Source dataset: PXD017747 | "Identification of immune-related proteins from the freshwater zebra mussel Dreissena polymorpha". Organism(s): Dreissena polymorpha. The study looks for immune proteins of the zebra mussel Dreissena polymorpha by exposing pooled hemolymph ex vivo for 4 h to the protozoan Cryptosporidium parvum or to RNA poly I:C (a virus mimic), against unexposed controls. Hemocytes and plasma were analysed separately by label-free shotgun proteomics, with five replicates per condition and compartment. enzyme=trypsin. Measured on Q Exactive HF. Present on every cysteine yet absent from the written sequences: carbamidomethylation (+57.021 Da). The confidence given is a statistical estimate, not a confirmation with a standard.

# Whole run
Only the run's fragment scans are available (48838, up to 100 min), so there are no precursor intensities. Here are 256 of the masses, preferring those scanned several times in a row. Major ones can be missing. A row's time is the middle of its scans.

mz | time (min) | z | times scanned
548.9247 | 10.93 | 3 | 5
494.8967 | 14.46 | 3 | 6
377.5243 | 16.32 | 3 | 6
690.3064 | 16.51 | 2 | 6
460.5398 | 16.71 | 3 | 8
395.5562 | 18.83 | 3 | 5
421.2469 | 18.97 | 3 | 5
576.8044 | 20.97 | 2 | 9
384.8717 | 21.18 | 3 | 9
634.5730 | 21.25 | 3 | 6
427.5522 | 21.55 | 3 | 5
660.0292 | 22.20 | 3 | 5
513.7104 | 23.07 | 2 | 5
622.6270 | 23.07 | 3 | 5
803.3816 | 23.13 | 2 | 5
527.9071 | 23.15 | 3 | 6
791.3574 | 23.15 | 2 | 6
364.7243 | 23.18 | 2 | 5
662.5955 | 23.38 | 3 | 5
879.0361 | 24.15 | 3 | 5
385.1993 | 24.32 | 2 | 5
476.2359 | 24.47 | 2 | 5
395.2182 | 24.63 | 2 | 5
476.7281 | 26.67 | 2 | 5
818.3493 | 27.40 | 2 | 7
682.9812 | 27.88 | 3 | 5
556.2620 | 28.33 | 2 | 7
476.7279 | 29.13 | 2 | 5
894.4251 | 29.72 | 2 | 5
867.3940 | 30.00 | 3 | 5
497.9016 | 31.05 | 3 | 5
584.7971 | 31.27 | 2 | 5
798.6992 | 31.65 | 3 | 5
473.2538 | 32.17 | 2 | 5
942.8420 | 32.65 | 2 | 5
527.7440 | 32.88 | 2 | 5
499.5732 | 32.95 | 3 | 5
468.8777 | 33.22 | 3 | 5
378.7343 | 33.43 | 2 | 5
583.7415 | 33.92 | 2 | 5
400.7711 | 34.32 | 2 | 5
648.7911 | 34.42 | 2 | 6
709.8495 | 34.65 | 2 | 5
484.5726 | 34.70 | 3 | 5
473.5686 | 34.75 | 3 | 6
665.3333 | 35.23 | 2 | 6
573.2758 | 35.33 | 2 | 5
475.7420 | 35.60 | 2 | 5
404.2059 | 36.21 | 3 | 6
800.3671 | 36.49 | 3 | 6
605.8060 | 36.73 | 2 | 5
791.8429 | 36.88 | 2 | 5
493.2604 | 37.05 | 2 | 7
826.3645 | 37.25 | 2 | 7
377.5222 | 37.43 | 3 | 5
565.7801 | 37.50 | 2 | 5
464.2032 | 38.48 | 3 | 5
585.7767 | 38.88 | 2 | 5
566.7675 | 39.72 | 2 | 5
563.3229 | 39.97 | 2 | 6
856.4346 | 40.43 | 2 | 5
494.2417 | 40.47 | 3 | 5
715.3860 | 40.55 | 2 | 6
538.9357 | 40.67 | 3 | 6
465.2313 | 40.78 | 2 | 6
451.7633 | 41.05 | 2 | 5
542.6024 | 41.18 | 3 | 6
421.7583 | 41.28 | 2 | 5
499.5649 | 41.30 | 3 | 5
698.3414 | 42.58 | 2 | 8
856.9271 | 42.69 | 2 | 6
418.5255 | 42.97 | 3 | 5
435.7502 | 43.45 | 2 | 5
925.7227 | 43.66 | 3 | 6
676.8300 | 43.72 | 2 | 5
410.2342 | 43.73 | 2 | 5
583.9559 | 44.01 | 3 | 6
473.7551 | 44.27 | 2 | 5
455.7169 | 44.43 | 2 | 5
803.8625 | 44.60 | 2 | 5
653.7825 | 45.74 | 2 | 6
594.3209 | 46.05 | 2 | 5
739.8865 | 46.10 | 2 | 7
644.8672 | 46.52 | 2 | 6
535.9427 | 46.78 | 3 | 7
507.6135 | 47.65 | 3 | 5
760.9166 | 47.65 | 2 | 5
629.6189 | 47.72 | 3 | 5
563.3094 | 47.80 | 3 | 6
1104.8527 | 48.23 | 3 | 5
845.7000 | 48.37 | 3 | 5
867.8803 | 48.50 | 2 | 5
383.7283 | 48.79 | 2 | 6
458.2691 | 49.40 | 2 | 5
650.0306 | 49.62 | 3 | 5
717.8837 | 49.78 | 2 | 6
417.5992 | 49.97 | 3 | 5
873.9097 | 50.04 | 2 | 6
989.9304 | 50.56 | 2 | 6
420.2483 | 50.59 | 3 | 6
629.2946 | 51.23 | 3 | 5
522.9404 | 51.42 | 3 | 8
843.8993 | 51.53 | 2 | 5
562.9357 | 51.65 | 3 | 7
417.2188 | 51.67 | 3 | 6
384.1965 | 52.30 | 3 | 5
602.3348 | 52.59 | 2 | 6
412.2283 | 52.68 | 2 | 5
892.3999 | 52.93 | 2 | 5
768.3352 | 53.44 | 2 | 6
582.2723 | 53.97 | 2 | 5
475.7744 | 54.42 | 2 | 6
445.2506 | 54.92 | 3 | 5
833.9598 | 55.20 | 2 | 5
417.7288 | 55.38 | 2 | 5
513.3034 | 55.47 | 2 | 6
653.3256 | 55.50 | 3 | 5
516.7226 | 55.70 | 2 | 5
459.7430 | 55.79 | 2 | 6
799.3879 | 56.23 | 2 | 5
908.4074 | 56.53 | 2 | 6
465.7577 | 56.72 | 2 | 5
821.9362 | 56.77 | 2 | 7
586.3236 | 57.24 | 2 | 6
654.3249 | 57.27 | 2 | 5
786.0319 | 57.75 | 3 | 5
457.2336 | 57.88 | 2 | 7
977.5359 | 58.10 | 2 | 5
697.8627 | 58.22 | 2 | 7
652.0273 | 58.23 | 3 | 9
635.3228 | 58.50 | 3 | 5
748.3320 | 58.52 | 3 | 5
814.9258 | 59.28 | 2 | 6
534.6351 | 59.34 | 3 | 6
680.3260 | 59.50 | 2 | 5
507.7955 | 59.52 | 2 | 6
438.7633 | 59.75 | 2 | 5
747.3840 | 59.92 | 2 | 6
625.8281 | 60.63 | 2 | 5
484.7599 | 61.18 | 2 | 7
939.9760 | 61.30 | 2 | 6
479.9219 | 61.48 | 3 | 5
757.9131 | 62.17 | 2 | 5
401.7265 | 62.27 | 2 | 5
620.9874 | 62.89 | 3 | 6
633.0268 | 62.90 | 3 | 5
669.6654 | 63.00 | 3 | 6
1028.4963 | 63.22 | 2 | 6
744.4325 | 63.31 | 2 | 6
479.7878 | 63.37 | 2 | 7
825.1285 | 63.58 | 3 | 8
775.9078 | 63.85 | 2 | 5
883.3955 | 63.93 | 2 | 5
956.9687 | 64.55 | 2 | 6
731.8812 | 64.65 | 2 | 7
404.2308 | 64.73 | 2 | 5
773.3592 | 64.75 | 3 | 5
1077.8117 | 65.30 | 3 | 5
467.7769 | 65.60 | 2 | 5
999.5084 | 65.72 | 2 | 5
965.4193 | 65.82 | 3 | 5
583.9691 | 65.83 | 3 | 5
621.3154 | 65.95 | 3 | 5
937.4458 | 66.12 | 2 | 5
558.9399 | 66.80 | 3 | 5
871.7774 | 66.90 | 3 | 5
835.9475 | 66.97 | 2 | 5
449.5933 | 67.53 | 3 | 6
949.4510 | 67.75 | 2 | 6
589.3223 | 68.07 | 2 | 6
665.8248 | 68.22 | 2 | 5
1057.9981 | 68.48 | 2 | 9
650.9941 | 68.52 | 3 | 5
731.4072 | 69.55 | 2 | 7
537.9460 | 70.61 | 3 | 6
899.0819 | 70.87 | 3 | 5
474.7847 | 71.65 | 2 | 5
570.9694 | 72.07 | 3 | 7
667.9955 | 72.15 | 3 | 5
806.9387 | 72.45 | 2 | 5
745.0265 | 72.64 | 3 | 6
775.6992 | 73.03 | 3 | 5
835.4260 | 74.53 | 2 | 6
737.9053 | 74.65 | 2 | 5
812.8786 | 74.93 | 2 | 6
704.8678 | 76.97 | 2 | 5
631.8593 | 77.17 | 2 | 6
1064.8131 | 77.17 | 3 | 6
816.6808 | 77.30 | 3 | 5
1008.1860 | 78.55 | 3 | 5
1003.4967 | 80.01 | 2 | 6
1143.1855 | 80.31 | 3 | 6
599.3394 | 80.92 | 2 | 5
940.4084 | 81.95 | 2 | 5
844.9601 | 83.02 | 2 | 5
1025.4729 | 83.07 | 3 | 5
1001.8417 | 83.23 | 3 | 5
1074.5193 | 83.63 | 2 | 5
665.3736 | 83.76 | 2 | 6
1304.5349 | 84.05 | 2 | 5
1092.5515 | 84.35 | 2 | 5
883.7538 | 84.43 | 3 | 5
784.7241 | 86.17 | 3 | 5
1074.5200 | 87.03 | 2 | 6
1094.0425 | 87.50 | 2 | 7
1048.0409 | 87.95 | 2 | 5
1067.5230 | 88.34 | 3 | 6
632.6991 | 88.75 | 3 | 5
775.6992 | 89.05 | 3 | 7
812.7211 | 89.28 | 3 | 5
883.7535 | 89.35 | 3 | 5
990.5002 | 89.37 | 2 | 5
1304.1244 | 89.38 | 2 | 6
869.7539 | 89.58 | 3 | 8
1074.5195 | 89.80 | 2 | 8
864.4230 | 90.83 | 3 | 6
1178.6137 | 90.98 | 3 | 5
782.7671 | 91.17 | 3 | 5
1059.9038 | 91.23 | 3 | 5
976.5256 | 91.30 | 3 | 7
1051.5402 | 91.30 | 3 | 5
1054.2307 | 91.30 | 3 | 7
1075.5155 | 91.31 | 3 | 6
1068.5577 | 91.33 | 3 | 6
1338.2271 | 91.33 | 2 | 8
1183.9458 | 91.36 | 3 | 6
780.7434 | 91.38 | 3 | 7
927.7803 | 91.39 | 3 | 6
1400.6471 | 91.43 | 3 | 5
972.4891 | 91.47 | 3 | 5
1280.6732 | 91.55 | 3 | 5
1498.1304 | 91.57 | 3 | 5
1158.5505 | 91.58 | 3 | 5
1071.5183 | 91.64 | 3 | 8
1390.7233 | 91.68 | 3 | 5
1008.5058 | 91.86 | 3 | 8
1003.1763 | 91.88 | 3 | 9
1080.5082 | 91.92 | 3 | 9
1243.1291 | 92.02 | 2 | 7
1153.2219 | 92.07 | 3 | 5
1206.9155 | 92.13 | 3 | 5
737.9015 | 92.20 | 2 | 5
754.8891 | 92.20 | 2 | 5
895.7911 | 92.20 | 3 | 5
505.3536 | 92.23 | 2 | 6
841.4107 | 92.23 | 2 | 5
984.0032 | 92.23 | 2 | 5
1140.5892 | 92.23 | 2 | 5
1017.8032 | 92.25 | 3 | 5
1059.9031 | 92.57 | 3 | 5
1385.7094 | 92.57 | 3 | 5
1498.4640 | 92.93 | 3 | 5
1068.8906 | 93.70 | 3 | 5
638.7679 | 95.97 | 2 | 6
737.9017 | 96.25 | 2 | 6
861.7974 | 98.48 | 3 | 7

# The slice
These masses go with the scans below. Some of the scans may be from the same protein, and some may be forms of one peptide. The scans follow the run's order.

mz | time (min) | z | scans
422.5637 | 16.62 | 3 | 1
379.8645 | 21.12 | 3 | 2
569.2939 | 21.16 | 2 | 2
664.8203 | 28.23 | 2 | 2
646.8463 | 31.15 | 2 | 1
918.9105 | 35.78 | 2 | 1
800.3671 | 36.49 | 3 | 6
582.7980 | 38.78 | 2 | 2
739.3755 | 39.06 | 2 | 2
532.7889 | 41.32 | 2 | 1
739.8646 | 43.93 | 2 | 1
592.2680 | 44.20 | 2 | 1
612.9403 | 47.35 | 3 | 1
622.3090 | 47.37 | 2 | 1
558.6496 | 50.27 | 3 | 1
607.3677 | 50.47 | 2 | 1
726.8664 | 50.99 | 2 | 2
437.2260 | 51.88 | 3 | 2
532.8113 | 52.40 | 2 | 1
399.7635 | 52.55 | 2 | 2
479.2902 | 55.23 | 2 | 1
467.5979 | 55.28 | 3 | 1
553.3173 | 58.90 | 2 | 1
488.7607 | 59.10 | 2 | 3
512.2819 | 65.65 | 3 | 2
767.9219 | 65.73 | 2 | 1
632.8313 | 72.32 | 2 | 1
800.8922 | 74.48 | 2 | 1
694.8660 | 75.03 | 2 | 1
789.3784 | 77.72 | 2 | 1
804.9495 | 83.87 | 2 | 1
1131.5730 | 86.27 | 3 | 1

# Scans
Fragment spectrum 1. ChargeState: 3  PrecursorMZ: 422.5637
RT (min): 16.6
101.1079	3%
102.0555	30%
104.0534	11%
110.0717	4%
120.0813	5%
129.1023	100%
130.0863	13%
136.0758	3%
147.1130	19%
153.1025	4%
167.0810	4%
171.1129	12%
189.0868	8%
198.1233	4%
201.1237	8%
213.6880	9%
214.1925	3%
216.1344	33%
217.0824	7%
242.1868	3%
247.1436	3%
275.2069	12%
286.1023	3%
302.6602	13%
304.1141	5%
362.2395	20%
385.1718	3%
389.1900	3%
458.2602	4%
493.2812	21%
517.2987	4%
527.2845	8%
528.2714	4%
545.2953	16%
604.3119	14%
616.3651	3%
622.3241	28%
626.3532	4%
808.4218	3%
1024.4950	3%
Proposed peptides:
* KLSESVEMSKK: 0.99
Protein: VWFD domain-containing protein (DPMN_085264, A0A9D3YFR2)
Annotation:
ion	m/z
y1-H2O	129.1023
internal-SK	216.1344
immonium E	102.0555
y5	622.3241
y4	493.2812
y3	362.2395
y1	147.1130
b5	545.2953
y5-H2O	604.3119
y5-H2O²⁺	302.6602
y1-NH3	130.0863
y2	275.2069
immonium M	104.0534
b5-H2O	527.2845
internal-LS	201.1237
internal-SE-CO	189.0868
internal-SE	217.0824
internal-SES	304.1141
a5	517.2987
b4	458.2602
b5-NH3	528.2714
internal-SK-H2O	198.1233
b6-H2O	626.3532
b2	242.1868
y4²⁺	247.1436
internal-SES-H2O	286.1023
y7	808.4218
a1	101.1079
y9	1024.4950
a2	214.1925

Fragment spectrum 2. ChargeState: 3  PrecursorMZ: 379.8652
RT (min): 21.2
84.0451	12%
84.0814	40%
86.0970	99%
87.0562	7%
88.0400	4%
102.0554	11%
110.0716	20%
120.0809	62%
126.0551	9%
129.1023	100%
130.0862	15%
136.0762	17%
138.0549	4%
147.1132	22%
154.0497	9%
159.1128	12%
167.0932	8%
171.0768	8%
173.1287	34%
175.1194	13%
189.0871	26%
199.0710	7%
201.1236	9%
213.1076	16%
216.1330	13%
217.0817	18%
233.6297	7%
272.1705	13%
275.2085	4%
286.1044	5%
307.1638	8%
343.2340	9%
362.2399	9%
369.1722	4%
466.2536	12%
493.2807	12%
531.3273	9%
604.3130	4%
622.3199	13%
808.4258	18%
Relative to scan 1, this peptide measures about 128.10 Da lighter. The peaks in common include scan 1's y1, y2, y3, y4, y5 and y7.
Proposed peptides:
* LSESVEMSKK: 0.99
Protein: VWFD domain-containing protein (DPMN_085264, A0A9D3YFR2)
Annotation:
ion	m/z
y1-H2O	129.1023
immonium L/I	86.0970
immonium K-NH3	84.0814
a2	173.1287
y1	147.1132
y7	808.4258
y1-NH3	130.0862
y5	622.3199
y4	493.2807
immonium E-H2O	84.0451
immonium E	102.0554
y3	362.2399
b2	201.1236
y2	275.2085
y5-H2O	604.3130

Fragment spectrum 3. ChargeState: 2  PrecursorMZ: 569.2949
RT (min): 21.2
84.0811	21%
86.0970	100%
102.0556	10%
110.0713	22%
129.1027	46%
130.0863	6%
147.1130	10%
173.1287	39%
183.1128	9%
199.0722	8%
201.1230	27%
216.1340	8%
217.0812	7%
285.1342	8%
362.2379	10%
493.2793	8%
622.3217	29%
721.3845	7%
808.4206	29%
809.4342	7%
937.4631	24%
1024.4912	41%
The same neutral mass as scan 2, at another charge and at about the same time. Recurring here: that scan's b2, y1, y3, y4, y5 and y7.
Proposed peptides:
* LSESVEMSKK: 0.99
Protein: VWFD domain-containing protein (DPMN_085264, A0A9D3YFR2)
Annotation:
ion	m/z
immonium L/I	86.0970
y1-H2O	129.1027
y9	1024.4912
a2	173.1287
y7	808.4206
y5	622.3217
b2	201.1230
y8	937.4631
immonium K-NH3	84.0811
y3	362.2379
y1	147.1130
immonium E	102.0556
b2-H2O	183.1128
internal-SE-H2O	199.0722
internal-SK	216.1340
y4	493.2793
internal-SE	217.0812
y6	721.3845
y1-NH3	130.0863

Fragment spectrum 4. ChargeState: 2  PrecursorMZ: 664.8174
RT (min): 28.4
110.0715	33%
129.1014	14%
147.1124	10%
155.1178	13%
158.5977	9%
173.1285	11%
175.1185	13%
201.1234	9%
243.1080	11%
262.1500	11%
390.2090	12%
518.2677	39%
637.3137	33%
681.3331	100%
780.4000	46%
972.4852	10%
Proposed peptides:
* LSSNM(ox)VYQQSR: 0.99
Protein: VWFD domain-containing protein (DPMN_085264, A0A9D3YFR2)
Annotation:
ion	m/z
y5	681.3331
y6	780.4000
y4	518.2677
y1	175.1185
y3	390.2090
a2	173.1285
y2	262.1500
b2	201.1234

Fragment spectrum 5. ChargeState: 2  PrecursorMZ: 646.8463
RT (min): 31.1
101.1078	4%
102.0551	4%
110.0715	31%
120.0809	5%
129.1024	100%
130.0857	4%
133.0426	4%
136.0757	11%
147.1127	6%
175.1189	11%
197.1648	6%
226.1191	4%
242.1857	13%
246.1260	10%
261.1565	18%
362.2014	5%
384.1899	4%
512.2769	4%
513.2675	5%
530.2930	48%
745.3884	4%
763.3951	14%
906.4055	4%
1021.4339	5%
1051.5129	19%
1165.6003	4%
Proposed peptides:
* KLTGTFDPATNK: 0.90
Protein: VWFD domain-containing protein (DPMN_085264, A0A9D3YFR2)
Annotation:
ion	m/z
y1-H2O	129.1024
y5	530.2930
y10	1051.5129
y2	261.1565
b7	763.3951
b2	242.1857
y1	147.1127
y3	362.2014
immonium F	120.0809
y5-NH3	513.2675
b7-H2O	745.3884
a1	101.1078
y5-H2O	512.2769
y1-NH3	130.0857
internal-PATN	384.1899

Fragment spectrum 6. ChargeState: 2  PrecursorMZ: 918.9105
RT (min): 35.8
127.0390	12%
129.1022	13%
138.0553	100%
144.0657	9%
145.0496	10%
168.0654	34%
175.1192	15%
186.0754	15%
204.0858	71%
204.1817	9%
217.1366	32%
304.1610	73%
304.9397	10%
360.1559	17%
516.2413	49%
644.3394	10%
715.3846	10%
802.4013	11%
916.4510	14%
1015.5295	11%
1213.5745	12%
Proposed peptides:
* MLDAEDM(ox)VNSAKPDER: 0.98
Protein: F-actin cross-linking protein (DPMN_090261, A0A9D4KXE1)
Annotation:
ion	m/z
y2	304.1610
y4	516.2413
a2	217.1366
b3	360.1559
y1	175.1192
y8	916.4510
y11-CH4SO	1213.5745
y7	802.4013
y9	1015.5295
y5	644.3394
y6	715.3846

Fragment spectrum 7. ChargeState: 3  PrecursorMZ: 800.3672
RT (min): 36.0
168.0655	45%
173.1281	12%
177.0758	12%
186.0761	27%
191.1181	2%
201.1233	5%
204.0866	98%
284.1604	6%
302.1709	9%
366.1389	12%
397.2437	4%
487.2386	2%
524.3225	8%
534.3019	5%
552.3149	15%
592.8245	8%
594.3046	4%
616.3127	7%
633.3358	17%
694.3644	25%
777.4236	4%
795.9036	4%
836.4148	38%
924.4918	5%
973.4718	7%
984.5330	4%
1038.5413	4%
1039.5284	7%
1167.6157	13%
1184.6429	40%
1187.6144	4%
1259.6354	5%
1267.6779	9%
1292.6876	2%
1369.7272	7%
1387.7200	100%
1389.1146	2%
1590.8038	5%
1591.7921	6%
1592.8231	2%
Proposed peptides: not identified

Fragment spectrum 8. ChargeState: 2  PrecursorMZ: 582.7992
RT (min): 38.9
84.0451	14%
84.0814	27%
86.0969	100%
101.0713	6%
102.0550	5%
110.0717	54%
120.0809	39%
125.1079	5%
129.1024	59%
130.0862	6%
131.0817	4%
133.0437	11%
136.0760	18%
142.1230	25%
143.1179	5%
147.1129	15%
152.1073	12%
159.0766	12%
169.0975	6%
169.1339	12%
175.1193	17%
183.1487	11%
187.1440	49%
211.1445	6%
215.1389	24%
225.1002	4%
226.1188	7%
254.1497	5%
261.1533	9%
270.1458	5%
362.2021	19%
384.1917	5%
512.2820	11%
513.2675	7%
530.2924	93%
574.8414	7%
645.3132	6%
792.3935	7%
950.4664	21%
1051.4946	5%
Relative to scan 5, this peptide measures about 128.09 Da lighter. Shared peaks include that scan's y1, y2, y3, y5 and y10.
Proposed peptides:
* LTGTFDPATNK: 0.99
Protein: VWFD domain-containing protein (DPMN_085264, A0A9D3YFR2)
Annotation:
ion	m/z
immonium L/I	86.0969
y5	530.2924
y1-H2O	129.1024
a2	187.1440
immonium F	120.0809
immonium K-NH3	84.0814
b2	215.1389
y9	950.4664
y3	362.2021
y1	147.1129
internal-TG	159.0766
y5-H2O	512.2820
y2	261.1533
y5-NH3	513.2675
y7	792.3935
internal-PA	169.0975
y6	645.3132
y1-NH3	130.0862
b3-H2O	254.1497
y10	1051.4946
internal-PAT	270.1458
internal-TG-CO	131.0817

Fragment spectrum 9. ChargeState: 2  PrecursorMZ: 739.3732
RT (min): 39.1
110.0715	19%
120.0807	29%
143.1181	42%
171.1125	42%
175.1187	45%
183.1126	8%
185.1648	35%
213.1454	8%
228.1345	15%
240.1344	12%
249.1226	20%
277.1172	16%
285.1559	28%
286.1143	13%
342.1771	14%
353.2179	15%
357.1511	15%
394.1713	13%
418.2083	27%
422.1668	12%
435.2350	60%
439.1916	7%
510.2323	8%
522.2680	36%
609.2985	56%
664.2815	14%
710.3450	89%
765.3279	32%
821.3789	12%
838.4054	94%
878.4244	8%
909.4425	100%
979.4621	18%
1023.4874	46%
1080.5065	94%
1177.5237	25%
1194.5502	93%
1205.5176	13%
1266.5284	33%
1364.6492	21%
Proposed peptides:
* IGINGNAQTSSPYR: 0.99
Protein: VWFD domain-containing protein (DPMN_085264, A0A9D3YFR2)
Annotation:
ion	m/z
y8	909.4425
y10	1080.5065
y7	838.4054
y11	1194.5502
y6	710.3450
y3	435.2350
y5	609.2985
y9	1023.4874
y1	175.1187
b2	171.1125
a2	143.1181
y4	522.2680
internal-GIN	285.1559
y3-NH3	418.2083
y11-NH3	1177.5237
y13	1364.6492
internal-NGNA	357.1511
internal-IN	228.1345
internal-GING	342.1771
internal-NGN	286.1143
y7-NH3	821.3789

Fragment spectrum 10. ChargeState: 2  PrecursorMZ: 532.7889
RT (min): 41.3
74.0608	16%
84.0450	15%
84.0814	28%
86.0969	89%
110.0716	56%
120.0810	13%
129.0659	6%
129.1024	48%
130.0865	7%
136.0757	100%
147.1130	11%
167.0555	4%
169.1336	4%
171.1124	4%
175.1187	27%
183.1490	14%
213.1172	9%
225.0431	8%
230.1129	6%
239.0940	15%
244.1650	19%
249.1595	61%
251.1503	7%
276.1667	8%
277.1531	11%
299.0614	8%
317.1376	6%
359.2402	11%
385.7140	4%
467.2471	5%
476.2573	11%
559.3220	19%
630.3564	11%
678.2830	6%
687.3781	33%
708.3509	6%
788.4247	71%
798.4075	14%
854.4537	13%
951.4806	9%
Proposed peptides:
* LYTGAAEAIR: 0.99
Protein: CYRIA/CYRIB Rac1 binding domain-containing protein (DPMN_083434, A0A9D3Y9B9)
Annotation:
ion	m/z
immonium Y	136.0757
immonium L/I	86.0969
y8	788.4247
a2	249.1595
y7	687.3781
y1	175.1187
y5	559.3220
immonium T	74.0608
immonium E-H2O	84.0450
y3	359.2402
b2	277.1531
y6	630.3564
y9	951.4806
internal-GA	129.0659
internal-TGA	230.1129
y9-H2O²⁺	467.2471
y8-H2O²⁺	385.7140

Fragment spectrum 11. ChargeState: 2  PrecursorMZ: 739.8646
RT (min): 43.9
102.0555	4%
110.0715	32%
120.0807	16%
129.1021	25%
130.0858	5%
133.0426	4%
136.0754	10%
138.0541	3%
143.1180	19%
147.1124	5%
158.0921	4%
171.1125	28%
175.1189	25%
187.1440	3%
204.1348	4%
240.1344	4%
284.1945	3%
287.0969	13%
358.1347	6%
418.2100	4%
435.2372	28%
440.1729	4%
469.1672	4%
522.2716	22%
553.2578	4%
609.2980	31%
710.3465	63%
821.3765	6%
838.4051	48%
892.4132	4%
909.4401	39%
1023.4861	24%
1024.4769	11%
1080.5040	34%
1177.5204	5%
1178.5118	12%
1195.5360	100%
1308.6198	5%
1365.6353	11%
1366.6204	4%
Relative to scan 9, this peptide measures about 0.98 Da heavier. Recurring here: scan 9's y3, y4, y5, y6, y7, y8, y9 and y10. Moved by the same mass: that scan's y11 to 1195.5360, y13 to 1365.6353.
Proposed peptides:
* IGIN(deam)GNAQTSSPYR: 0.99
Protein: VWFD domain-containing protein (DPMN_085264, A0A9D3YFR2)
Annotation:
ion	m/z
y11	1195.5360
y6	710.3465
y7	838.4051
y8	909.4401
y10	1080.5040
y5	609.2980
b2	171.1125
y3	435.2372
y1	175.1189
y9	1023.4861
y4	522.2716
a2	143.1180
internal-N(deam)GN	287.0969
y11-NH3	1178.5118
y13	1365.6353
immonium Y	136.0754
y7-NH3	821.3765
internal-N(deam)GNA	358.1347
y12	1308.6198
y11-H2O	1177.5204
y3-NH3	418.2100
y8-NH3	892.4132
y1-NH3	158.0921
b6-NH3	553.2578
b3	284.1945

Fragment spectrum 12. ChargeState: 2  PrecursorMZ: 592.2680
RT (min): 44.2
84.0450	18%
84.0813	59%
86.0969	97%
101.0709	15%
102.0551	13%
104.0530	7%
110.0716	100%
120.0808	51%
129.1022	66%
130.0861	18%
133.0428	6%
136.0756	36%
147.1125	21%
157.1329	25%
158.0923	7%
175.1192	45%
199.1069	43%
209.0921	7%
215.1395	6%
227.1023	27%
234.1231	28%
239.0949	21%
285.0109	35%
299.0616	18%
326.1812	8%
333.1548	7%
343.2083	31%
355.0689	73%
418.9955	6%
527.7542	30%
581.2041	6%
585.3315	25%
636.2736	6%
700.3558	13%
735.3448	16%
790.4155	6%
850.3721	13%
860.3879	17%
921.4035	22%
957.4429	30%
Proposed peptides:
* NFADVAGEGM(ox)R picked at isotope +1: 0.80
Protein: VWFD domain-containing protein (DPMN_085264, A0A9D3YFR2), if the peptide is right
Annotation:
ion	m/z
immonium F	120.0808
y1	175.1192
a2	234.1231
y9	921.4035
immonium E-H2O	84.0450
y7	735.3448
immonium E	102.0551
y8	850.3721
y1-NH3	158.0923
b3	333.1548
immonium M	104.0530
y6	636.2736

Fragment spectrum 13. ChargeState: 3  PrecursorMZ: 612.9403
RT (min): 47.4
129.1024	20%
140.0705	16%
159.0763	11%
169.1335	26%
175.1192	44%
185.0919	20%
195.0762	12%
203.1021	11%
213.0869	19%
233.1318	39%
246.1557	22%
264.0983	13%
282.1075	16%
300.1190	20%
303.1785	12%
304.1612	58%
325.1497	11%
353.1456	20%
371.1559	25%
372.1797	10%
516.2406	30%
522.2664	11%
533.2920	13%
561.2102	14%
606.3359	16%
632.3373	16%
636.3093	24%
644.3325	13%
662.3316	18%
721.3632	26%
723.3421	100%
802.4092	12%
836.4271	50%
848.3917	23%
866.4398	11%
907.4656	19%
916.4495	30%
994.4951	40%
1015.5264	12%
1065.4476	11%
Proposed peptides:
* MLDAEDM(ox)VNSAKPDER: 0.45
* M(ox)LDAEDMVNSAKPDER: 0.45
Protein: F-actin cross-linking protein (DPMN_090261, A0A9D4KXE1)
Annotation (best match):
ion	m/z
y2	304.1612
y1	175.1192
y4	516.2406
y8	916.4495
y5	644.3325
y7	802.4092
y9	1015.5264

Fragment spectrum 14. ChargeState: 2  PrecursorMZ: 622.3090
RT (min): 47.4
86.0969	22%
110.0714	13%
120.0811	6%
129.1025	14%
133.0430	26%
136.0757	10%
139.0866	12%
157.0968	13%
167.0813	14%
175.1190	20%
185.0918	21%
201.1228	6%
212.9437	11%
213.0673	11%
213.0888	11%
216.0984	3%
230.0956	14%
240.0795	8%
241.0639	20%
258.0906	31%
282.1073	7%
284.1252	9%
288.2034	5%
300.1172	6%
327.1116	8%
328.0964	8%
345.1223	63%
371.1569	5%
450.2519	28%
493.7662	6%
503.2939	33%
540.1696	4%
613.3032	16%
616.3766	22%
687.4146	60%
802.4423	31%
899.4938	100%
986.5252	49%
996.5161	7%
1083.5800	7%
Proposed peptides:
* CPSPDALSQIR: 0.99
Protein: Vitellogenin domain-containing protein (DPMN_105049, A0A9D4HE65)
Annotation:
ion	m/z
y8	899.4938
b3	345.1223
y6	687.4146
y9	986.5252
y4	503.2939
y7	802.4423
b2	258.0906
y8²⁺	450.2519
a1	133.0430
immonium L/I	86.0969
y5	616.3766
internal-PS	185.0918
y1	175.1190
precursor-H2O²⁺	613.3032
internal-PS-H2O	167.0813
a2	230.0956
internal-PS-CO	157.0968
internal-PD	213.0888
internal-PDA	284.1252
b2-H2O	240.0795
b3-H2O	327.1116
internal-SPD-H2O	282.1073
y10	1083.5800
internal-LS	201.1228
y9²⁺	493.7662
internal-SPD	300.1172
internal-SPDA	371.1569
y2	288.2034
internal-SQ	216.0984

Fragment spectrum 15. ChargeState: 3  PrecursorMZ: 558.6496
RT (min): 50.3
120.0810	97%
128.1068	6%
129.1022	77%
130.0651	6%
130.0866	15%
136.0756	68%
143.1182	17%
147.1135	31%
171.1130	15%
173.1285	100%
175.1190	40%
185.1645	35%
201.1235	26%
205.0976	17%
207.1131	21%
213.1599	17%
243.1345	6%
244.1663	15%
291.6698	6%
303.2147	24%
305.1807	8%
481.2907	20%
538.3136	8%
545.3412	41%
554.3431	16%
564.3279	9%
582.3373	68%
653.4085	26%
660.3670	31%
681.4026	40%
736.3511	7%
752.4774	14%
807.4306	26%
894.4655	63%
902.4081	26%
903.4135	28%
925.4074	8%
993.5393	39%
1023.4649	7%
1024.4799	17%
Proposed peptides:
* RPLNTVVSFDLEKR: 0.99
Protein: VWFD domain-containing protein (DPMN_085264, A0A9D3YFR2)
Annotation:
ion	m/z
internal-TV-CO	173.1285
immonium F	120.0810
b5	582.3373
y7	894.4655
y4	545.3412
y1	175.1190
b6	681.4026
y8	993.5393
y5	660.3670
internal-TV	201.1235
a6	653.4085
y6	807.4306
y2	303.2147
b4	481.2907
a5	554.3431
b5-H2O	564.3279
b5²⁺	291.6698
internal-LE	243.1345

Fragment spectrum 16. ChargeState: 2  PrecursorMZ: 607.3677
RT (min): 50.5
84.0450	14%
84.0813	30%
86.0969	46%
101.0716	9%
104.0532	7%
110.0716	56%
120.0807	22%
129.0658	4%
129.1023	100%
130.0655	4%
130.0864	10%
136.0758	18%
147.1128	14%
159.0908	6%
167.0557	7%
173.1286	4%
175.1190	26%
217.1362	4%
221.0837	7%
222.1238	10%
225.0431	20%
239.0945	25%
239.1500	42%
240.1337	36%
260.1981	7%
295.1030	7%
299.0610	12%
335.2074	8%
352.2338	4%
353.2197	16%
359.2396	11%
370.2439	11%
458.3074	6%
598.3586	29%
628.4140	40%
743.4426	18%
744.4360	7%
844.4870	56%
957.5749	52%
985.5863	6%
Proposed peptides:
* QKITDGLVALR: 0.99
Protein: VWFD domain-containing protein (DPMN_085264, A0A9D3YFR2)
Annotation:
ion	m/z
y8	844.4870
y9	957.5749
immonium L/I	86.0969
b2-H2O	239.1500
y6	628.4140
b2-NH3	240.1337
immonium K-NH3	84.0813
precursor-H2O²⁺	598.3586
y1	175.1190
y7	743.4426
b3-NH3	353.2197
immonium Q-NH3	84.0450
b3	370.2439
y3	359.2396
a1	101.0716
y4	458.3074
b3-H2O	352.2338

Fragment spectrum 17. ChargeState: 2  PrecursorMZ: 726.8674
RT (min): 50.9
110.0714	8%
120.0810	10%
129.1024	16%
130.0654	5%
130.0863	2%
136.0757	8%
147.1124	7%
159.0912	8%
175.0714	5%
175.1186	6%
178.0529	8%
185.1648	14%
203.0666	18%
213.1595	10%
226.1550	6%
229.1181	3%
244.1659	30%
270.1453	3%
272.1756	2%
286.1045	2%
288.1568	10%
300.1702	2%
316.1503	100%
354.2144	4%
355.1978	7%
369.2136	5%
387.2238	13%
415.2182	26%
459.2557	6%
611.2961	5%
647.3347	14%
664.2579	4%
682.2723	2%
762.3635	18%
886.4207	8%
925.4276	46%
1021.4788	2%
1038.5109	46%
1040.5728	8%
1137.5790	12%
Proposed peptides:
* SDLVIYDSTSQPK: 0.99
Protein: Uncharacterized protein (DPMN_005315, A0A9D4MT08)
Annotation:
ion	m/z
b3	316.1503
y9	1038.5109
y8	925.4276
y2	244.1659
b4	415.2182
y7	762.3635
b2	203.0666
y1-H2O	129.1024
y6	647.3347
internal-LV-CO	185.1648
a4	387.2238
y10	1137.5790
a3	288.1568
internal-LV	213.1595
immonium Y	136.0757
y3-NH3	355.1978
y1	147.1124
y2-H2O	226.1550
y4	459.2557
a2	175.0714
y3-H2O	354.2144
internal-DL	229.1181
y1-NH3	130.0863
y9-NH3	1021.4788

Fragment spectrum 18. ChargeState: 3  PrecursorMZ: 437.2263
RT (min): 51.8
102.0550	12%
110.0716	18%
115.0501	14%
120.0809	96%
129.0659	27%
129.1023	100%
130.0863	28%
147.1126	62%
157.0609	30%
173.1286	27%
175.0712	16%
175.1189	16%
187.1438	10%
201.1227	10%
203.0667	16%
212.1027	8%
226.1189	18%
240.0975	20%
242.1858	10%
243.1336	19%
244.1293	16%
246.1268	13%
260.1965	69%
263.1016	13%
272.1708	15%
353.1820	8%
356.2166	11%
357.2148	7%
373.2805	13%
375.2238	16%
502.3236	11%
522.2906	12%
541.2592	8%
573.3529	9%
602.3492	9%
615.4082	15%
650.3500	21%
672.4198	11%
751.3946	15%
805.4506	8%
Proposed peptides:
* SDDKITGAFDLK: 0.99
Protein: VWFD domain-containing protein (DPMN_085264, A0A9D3YFR2)
Annotation:
ion	m/z
y1-H2O	129.1023
immonium F	120.0809
y2	260.1965
y1	147.1126
y1-NH3	130.0863
internal-GA	129.0659
y6	650.3500
y3	375.2238
a2	175.0712
b2	203.0667
internal-DK	244.1293
y7	751.3946
internal-FD	263.1016
y4	522.2906
y2-H2O	242.1858
b5-H2O	541.2592
y3-H2O	357.2148

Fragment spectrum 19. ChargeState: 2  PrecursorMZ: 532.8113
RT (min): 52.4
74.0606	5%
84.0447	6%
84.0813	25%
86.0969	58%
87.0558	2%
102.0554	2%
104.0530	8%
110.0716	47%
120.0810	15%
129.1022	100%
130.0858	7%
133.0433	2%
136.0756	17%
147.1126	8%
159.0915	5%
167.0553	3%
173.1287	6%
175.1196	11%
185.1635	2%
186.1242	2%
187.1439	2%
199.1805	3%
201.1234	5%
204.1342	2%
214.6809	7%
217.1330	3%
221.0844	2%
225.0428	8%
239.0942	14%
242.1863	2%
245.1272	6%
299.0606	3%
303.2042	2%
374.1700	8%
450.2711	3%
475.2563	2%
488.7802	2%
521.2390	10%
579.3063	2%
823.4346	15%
Proposed peptides:
* LKPFEFVGK: 0.99
Protein: Catalase (DPMN_042143, A0A9D4HWP6)
Annotation:
ion	m/z
y1-H2O	129.1022
immonium L/I	86.0969
immonium K-NH3	84.0813
y7	823.4346
immonium F	120.0810
internal-PFEF	521.2390
internal-PFE	374.1700
y1	147.1126
y1-NH3	130.0858
immonium E-H2O	84.0447
y4	450.2711
b2	242.1863
y2	204.1342
y2-H2O	186.1242
immonium E	102.0554
y3	303.2042

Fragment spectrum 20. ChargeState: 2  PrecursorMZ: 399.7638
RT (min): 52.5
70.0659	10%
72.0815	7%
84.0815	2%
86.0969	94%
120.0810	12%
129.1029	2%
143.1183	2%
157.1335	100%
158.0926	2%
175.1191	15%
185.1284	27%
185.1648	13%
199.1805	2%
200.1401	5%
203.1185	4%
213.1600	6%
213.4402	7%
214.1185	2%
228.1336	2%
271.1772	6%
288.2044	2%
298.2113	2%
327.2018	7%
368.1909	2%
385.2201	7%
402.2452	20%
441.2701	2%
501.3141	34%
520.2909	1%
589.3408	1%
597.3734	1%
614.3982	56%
Proposed peptides:
* AILVNLR: 0.85
Protein: VWFD domain-containing protein (DPMN_085264, A0A9D3YFR2)
Annotation:
ion	m/z
a2	157.1335
immonium L/I	86.0969
y5	614.3982
y4	501.3141
b2	185.1284
y3	402.2452
y1	175.1191
internal-LV-CO	185.1648
immonium V	72.0815
y3-NH3	385.2201
internal-LVN	327.2018
internal-LV	213.1600
y2-NH3	271.1772
internal-NL-CO	200.1401
y1-NH3	158.0926
y2	288.2044
b3	298.2113
internal-NL	228.1336
internal-VN	214.1185
y5-NH3	597.3734

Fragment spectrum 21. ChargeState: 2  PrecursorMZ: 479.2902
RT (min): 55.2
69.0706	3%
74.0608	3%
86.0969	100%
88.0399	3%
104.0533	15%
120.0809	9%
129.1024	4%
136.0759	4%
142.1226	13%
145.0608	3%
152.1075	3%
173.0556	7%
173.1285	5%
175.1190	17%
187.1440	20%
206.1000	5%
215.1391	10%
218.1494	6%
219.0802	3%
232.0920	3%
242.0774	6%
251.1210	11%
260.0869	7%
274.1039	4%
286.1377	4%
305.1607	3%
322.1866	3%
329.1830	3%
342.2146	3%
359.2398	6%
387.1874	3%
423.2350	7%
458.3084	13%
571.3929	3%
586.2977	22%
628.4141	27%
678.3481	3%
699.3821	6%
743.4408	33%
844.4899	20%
Relative to scan 16, this peptide measures about 256.15 Da lighter. Recurring here: that scan's y1, y3, y4, y6, y7 and y8.
Proposed peptides:
* ITDGLVALR: 0.99
Protein: VWFD domain-containing protein (DPMN_085264, A0A9D3YFR2)
Annotation:
ion	m/z
immonium L/I	86.0969
y7	743.4408
y6	628.4141
y8	844.4899
a2	187.1440
y1	175.1190
y4	458.3084
b2	215.1391
internal-DG	173.0556
y3	359.2398
internal-DGL	286.1377
internal-TDG	274.1039
y5	571.3929
b4	387.1874
internal-DG-CO	145.0608
immonium T	74.0608
y3-NH3	342.2146
immonium D	88.0399

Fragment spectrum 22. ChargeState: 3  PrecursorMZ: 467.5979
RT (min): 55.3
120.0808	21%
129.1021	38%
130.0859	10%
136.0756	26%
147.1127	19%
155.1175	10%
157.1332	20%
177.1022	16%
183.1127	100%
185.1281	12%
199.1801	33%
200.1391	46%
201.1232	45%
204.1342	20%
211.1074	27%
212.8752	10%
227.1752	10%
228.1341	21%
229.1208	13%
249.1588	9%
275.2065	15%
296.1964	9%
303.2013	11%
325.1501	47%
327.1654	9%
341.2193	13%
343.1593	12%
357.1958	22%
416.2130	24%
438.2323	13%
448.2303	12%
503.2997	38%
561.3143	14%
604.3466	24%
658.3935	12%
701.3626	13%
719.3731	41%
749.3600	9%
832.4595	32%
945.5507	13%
Proposed peptides:
* EVNLIIDTPMKK: 0.99
Protein: VWFD domain-containing protein (DPMN_085264, A0A9D3YFR2)
Annotation:
ion	m/z
b3-H2O	325.1501
internal-NL-CO	200.1391
a2	201.1232
y6	719.3731
y1-H2O	129.1021
y4	503.2997
internal-LI-CO	199.1801
y7	832.4595
b2-H2O	211.1074
y5	604.3466
internal-PMK	357.1958
internal-NL	228.1341
y1	147.1127
y2	275.2065
y8	945.5507
b4-H2O	438.2323
y6-H2O	701.3626
internal-NLI	341.2193
b2	229.1208
b3	343.1593
internal-LI	227.1752
y1-NH3	130.0859

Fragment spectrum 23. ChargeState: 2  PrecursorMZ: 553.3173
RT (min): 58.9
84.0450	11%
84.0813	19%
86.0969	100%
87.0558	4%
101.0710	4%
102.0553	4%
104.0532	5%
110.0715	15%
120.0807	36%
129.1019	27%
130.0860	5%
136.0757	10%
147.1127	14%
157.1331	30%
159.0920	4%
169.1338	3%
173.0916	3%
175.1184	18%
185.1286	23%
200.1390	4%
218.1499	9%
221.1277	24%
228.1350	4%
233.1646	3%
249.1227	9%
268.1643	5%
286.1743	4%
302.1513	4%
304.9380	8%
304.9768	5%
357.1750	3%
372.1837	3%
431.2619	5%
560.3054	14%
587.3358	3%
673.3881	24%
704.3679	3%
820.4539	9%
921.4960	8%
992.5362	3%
Proposed peptides:
* LATFIENVAK: 0.99
Protein: 4a-hydroxytetrahydrobiopterin dehydratase (DPMN_075019, A0A9D4BM37)
Annotation:
ion	m/z
immonium L/I	86.0969
immonium F	120.0807
a2	157.1331
y1-H2O	129.1019
y6	673.3881
internal-TF-CO	221.1277
b2	185.1286
immonium K-NH3	84.0813
y5	560.3054
y1	147.1127
immonium E-H2O	84.0450
y7	820.4539
internal-TF	249.1227
y2	218.1499
y8	921.4960
y4	431.2619
y1-NH3	130.0860
b3-H2O	268.1643
immonium E	102.0553
y2-H2O	200.1390
immonium N	87.0558
b3	286.1743
internal-AT	173.0916
y9	992.5362
internal-IEN	357.1750

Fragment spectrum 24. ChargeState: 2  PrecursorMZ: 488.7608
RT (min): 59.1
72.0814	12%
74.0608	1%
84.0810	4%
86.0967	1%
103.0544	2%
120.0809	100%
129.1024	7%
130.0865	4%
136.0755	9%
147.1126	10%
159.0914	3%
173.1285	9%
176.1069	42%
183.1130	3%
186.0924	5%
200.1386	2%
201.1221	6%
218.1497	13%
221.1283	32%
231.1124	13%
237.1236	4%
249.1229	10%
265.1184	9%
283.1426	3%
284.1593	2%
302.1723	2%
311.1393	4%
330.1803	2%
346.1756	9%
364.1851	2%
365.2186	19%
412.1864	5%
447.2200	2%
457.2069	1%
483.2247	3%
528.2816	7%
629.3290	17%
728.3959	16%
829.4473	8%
Proposed peptides:
* FTVTYFAK: 0.99
Protein: Transcobalamin-like C-terminal domain-containing protein (DPMN_089122, A0A9D4KVD0)
Annotation:
ion	m/z
immonium F	120.0809
a2	221.1283
y3	365.2186
y5	629.3290
y6	728.3959
y2	218.1497
b2-H2O	231.1124
immonium V	72.0814
y1	147.1126
b2	249.1229
immonium Y	136.0755
internal-VTY-H2O	346.1756
internal-TY	265.1184
y7	829.4473
y1-H2O	129.1024
y4	528.2816
y2-NH3	201.1221
internal-TYF	412.1864
y1-NH3	130.0865
immonium K-NH3	84.0810
internal-TY-CO	237.1236
internal-YF	311.1393
internal-TYFA	483.2247
internal-YF-CO	283.1426
y2-H2O	200.1386
internal-TVT-H2O	284.1593
internal-TVT	302.1723
internal-VTY	364.1851
b3-H2O	330.1803
immonium T	74.0608

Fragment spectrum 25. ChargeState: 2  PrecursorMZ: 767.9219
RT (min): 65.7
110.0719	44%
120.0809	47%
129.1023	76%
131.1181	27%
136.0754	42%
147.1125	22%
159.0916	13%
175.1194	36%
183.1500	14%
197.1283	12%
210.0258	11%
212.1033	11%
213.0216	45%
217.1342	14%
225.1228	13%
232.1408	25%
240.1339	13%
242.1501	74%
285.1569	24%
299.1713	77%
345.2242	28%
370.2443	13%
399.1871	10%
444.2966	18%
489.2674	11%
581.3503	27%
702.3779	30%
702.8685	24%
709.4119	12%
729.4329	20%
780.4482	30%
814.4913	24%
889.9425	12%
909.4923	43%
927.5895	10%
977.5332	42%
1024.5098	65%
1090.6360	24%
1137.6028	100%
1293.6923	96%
Proposed peptides:
* IQGVLDEAQHVLGR: 0.99
Protein: CYRIA/CYRIB Rac1 binding domain-containing protein (DPMN_083434, A0A9D3Y9B9)
Annotation:
ion	m/z
y10	1137.6028
y12	1293.6923
b3	299.1713
b2	242.1501
y9	1024.5098
immonium H	110.0719
y8	909.4923
y1	175.1194
y7	780.4482
y13-H2O²⁺	702.3779
y3	345.2242
y5	581.3503
y2	232.1408
internal-QGV	285.1569
y13-NH3²⁺	702.8685
y4	444.2966
b2-NH3	225.1228
y6	709.4119

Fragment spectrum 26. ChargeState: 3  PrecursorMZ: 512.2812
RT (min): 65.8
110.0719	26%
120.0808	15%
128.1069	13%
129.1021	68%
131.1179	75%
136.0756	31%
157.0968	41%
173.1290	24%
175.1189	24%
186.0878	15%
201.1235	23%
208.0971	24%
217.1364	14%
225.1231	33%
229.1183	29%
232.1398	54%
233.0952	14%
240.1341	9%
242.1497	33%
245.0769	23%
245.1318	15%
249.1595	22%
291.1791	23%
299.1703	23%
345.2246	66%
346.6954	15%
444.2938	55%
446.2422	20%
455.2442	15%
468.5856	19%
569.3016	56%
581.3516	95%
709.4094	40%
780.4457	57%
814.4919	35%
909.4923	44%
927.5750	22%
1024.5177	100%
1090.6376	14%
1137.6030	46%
Same neutral mass as scan 25, at another charge and at about the same time. Shared peaks include that scan's y3, y4, y5, y6, y7, y8, y9 and y10.
Proposed peptides:
* IQGVLDEAQHVLGR: 0.99
Protein: CYRIA/CYRIB Rac1 binding domain-containing protein (DPMN_083434, A0A9D3Y9B9)
Annotation:
ion	m/z
y9	1024.5177
y5	581.3516
internal-GV-CO	129.1021
y3	345.2246
y7	780.4457
y10²⁺	569.3016
y4	444.2938
y2	232.1398
y10	1137.6030
y8	909.4923
internal-GV	157.0968
y6	709.4094
b2	242.1497
b2-NH3	225.1231
internal-LD	229.1183
immonium H	110.0719
y1	175.1189
y5²⁺	291.1791
internal-LD-CO	201.1235
b3	299.1703
internal-DE	245.0769
y8-H2O²⁺	446.2422
y6-NH3²⁺	346.6954
internal-QG	186.0878
y8²⁺	455.2442

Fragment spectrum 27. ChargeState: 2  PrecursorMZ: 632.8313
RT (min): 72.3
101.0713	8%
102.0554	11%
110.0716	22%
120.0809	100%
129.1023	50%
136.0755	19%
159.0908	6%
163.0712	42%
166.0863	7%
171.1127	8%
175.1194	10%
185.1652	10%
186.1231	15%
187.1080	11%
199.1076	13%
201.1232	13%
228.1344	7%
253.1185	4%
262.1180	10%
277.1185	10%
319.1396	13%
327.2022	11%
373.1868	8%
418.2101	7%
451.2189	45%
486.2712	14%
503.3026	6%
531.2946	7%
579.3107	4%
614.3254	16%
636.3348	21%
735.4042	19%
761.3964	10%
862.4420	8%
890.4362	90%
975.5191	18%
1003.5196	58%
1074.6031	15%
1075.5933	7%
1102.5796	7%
Proposed peptides:
* SGDRVVFELVSG: 0.90
Protein: a variant or close relative of Transcobalamin-like C-terminal domain-containing protein (DPMN_089122, A0A9D4KVD0)
Annotation:
ion	m/z
immonium F	120.0809
b8	890.4362
b9	1003.5196
y2	163.0712
a9	975.5191
b6	614.3254
internal-VS	187.1080
immonium E	102.0554
internal-FE	277.1185
b7	761.3964
a8	862.4420
b10	1102.5796

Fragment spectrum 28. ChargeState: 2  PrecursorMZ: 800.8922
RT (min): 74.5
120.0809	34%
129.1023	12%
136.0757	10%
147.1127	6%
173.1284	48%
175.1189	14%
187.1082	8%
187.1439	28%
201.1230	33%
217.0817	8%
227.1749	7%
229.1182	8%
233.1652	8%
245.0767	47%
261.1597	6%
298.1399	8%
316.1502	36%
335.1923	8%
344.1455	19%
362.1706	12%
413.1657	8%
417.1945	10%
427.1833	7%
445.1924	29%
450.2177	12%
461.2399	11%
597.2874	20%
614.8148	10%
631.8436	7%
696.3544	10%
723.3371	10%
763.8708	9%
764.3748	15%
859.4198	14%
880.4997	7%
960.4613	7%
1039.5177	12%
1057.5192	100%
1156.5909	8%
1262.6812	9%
Proposed peptides:
* SLDEVPTYVFDTSK: 0.99
Protein: VWFD domain-containing protein (DPMN_085264, A0A9D3YFR2)
Annotation:
ion	m/z
y9	1057.5192
a2	173.1284
internal-DE	245.0767
b3	316.1502
immonium F	120.0809
b2	201.1230
b4	445.1924
y5	597.2874
internal-DEV	344.1455
y7	859.4198
y9-H2O	1039.5177
internal-PTY	362.1706
y1-H2O	129.1023
y4	450.2177
internal-VPTY	461.2399
internal-PTYVFD	723.3371
a4	417.1945
immonium Y	136.0757
y6	696.3544
y3	335.1923
b3-H2O	298.1399
internal-DT	217.0817
y10	1156.5909
internal-LD	229.1182
b4-H2O	427.1833
y8	960.4613
y1	147.1127

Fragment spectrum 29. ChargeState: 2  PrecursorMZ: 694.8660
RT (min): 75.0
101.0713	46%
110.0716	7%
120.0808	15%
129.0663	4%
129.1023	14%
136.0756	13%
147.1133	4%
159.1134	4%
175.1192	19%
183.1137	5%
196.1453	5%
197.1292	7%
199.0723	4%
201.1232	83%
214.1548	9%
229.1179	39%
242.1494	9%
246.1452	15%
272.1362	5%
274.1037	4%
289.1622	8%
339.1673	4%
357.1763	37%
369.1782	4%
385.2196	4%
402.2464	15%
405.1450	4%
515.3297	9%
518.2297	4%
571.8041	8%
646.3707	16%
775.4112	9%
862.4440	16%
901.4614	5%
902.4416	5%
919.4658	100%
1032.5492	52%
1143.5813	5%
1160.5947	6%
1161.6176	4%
Proposed peptides:
* DLQIGSEMILNR: 0.99
Protein: VWFD domain-containing protein (DPMN_085264, A0A9D3YFR2)
Annotation:
ion	m/z
y8	919.4658
a2	201.1232
y9	1032.5492
immonium Q	101.0713
b2	229.1179
b3	357.1763
y1	175.1192
y5	646.3707
y7	862.4440
y3	402.2464
internal-LQ	242.1494
y6	775.4112
internal-LQ-CO	214.1548
y4	515.3297
y2	289.1622
y10-H2O²⁺	571.8041
y8-NH3	902.4416
y10-NH3	1143.5813
y2-NH3	272.1362
y8-H2O	901.4614
y3-NH3	385.2196
internal-GSEM	405.1450
b3-H2O	339.1673
internal-GSE	274.1037

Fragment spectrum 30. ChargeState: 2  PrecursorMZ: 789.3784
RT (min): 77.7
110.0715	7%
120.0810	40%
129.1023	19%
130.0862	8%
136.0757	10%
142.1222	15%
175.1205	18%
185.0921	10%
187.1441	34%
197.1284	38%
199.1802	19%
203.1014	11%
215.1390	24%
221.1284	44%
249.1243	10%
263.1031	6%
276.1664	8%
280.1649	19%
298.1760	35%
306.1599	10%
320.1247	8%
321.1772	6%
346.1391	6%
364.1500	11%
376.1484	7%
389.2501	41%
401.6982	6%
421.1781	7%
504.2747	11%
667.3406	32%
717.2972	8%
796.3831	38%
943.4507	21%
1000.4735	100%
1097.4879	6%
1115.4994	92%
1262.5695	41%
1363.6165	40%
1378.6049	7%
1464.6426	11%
Proposed peptides:
* ITTFDGFEYDLTR: 0.99
Protein: VWFD domain-containing protein (DPMN_085264, A0A9D3YFR2)
Annotation:
ion	m/z
y8	1000.4735
y9	1115.4994
internal-TF-CO	221.1284
y10	1262.5695
y3	389.2501
immonium F	120.0810
y11	1363.6165
b2-H2O	197.1284
y6	796.3831
b3-H2O	298.1760
a2	187.1441
y5	667.3406
b2	215.1390
y7	943.4507
y1	175.1205
y4	504.2747
internal-TT	203.1014
internal-TFD	364.1500
internal-TT-H2O	185.0921
internal-TF	249.1243
immonium Y	136.0757
y2	276.1664
internal-FDG	320.1247
internal-TFD-H2O	346.1391
internal-FD	263.1031
y9-H2O	1097.4879

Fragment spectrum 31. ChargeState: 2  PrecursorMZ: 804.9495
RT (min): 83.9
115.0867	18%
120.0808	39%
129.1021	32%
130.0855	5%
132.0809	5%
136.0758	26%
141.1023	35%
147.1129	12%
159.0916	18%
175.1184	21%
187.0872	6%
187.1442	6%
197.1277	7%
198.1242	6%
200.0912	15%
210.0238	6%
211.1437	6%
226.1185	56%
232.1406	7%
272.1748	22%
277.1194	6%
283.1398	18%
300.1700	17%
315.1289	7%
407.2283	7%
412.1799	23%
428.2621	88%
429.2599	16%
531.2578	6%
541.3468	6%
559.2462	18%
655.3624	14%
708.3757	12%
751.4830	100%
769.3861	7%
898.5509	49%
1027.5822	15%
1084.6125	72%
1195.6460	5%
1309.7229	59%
Proposed peptides:
* IWPQGEFPLIPVGR: 0.99
Protein: Catalase (DPMN_042143, A0A9D4HWP6)
Annotation:
ion	m/z
y7	751.4830
y4	428.2621
y10	1084.6125
y12	1309.7229
internal-PQ	226.1185
y8	898.5509
immonium F	120.0808
internal-PQGE	412.1799
a2	272.1748
y1	175.1184
immonium W	159.0916
internal-PQG	283.1398
internal-PQGEF	559.2462
b2	300.1700
y9	1027.5822
y12²⁺	655.3624
y2	232.1406
internal-PV	197.1277
internal-QGE	315.1289
y5	541.3468
internal-EF	277.1194
internal-PL	211.1437
internal-PQ-CO	198.1242
y11-NH3	1195.6460

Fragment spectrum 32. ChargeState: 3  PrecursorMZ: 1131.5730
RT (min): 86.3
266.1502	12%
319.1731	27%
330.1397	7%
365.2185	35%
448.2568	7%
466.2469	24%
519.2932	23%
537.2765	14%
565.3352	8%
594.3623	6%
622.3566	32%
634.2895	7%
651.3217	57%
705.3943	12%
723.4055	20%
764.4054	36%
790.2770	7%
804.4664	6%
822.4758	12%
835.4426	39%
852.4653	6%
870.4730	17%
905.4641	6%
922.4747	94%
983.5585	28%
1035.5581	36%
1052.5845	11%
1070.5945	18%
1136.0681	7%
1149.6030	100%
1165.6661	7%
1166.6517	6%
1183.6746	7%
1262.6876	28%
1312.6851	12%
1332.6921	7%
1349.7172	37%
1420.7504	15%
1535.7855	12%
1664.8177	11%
Proposed peptides: no reliable match

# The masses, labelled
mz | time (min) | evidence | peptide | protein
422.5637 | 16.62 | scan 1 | KLSESVEMSKK | VWFD domain-containing protein (A0A9D3YFR2)
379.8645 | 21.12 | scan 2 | LSESVEMSKK | VWFD domain-containing protein (A0A9D3YFR2)
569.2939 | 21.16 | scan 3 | LSESVEMSKK | VWFD domain-containing protein (A0A9D3YFR2)
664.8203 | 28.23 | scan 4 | LSSNM(ox)VYQQSR | VWFD domain-containing protein (A0A9D3YFR2)
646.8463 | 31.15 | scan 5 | KLTGTFDPATNK | VWFD domain-containing protein (A0A9D3YFR2)
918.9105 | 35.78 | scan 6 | MLDAEDM(ox)VNSAKPDER | F-actin cross-linking protein (A0A9D4KXE1)
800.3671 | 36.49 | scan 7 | unlabelled | -
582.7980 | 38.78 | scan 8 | LTGTFDPATNK | VWFD domain-containing protein (A0A9D3YFR2)
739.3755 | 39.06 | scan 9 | IGINGNAQTSSPYR | VWFD domain-containing protein (A0A9D3YFR2)
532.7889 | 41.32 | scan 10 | LYTGAAEAIR | CYRIA/CYRIB Rac1 binding domain-containing protein (A0A9D3Y9B9)
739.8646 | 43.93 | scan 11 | IGIN(deam)GNAQTSSPYR | VWFD domain-containing protein (A0A9D3YFR2)
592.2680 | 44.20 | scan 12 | NFADVAGEGM(ox)R picked at isotope +1 (uncertain) | VWFD domain-containing protein (A0A9D3YFR2), if the peptide is right
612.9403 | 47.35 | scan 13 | MLDAEDM(ox)VNSAKPDER (site uncertain) | F-actin cross-linking protein (A0A9D4KXE1)
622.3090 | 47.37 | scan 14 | CPSPDALSQIR | Vitellogenin domain-containing protein (A0A9D4HE65)
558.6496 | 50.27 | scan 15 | RPLNTVVSFDLEKR | VWFD domain-containing protein (A0A9D3YFR2)
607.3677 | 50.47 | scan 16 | QKITDGLVALR | VWFD domain-containing protein (A0A9D3YFR2)
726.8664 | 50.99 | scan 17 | SDLVIYDSTSQPK | Uncharacterized protein (A0A9D4MT08)
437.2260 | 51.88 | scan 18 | SDDKITGAFDLK | VWFD domain-containing protein (A0A9D3YFR2)
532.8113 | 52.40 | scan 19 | LKPFEFVGK | Catalase (A0A9D4HWP6)
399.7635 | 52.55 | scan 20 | AILVNLR | VWFD domain-containing protein (A0A9D3YFR2)
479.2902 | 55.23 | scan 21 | ITDGLVALR | VWFD domain-containing protein (A0A9D3YFR2)
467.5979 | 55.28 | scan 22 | EVNLIIDTPMKK | VWFD domain-containing protein (A0A9D3YFR2)
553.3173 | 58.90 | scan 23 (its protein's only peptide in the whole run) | LATFIENVAK | 4a-hydroxytetrahydrobiopterin dehydratase (A0A9D4BM37) (rests on one peptide)
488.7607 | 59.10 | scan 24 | FTVTYFAK | Transcobalamin-like C-terminal domain-containing protein (A0A9D4KVD0)
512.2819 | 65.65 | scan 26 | IQGVLDEAQHVLGR | CYRIA/CYRIB Rac1 binding domain-containing protein (A0A9D3Y9B9)
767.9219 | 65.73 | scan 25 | IQGVLDEAQHVLGR | CYRIA/CYRIB Rac1 binding domain-containing protein (A0A9D3Y9B9)
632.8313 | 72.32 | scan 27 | SGDRVVFELVSG | a variant or close relative of Transcobalamin-like C-terminal domain-containing protein (A0A9D4KVD0)
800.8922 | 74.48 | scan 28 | SLDEVPTYVFDTSK | VWFD domain-containing protein (A0A9D3YFR2)
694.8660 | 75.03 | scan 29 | DLQIGSEMILNR | VWFD domain-containing protein (A0A9D3YFR2)
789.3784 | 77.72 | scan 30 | ITTFDGFEYDLTR | VWFD domain-containing protein (A0A9D3YFR2)
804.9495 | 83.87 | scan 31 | IWPQGEFPLIPVGR | Catalase (A0A9D4HWP6)
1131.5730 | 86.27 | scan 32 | unlabelled | -

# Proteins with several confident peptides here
- Scans 1, 2, 3, 4, 5, 8, 9, 11, 15, 16, 18, 20, 21, 22, 28, 29 and 30: 15 peptides of VWFD domain-containing protein (DPMN_085264, A0A9D3YFR2). These scans cover residues 2495-2506, 2608-2619, 2681-2692, 2715-2740, 2751-2764, 2804-2814, 2937-2947, 3026-3036, 3072-3078, 3105-3118 and 3150-3162 of its 3303 residues. Scan 12 may belong here too.
- Scans 10, 25 and 26: 2 peptides of CYRIA/CYRIB Rac1 binding domain-containing protein (DPMN_083434, A0A9D3Y9B9). These scans cover residues 41-54 and 57-66 of its 330 residues.
- Scans 19 and 31: 2 peptides of Catalase (DPMN_042143, A0A9D4HWP6). These scans cover residues 94-102 and 299-312 of its 510 residues.
- Scans 24 and 27: 2 peptides of Transcobalamin-like C-terminal domain-containing protein (DPMN_089122, A0A9D4KVD0) or of its close relatives.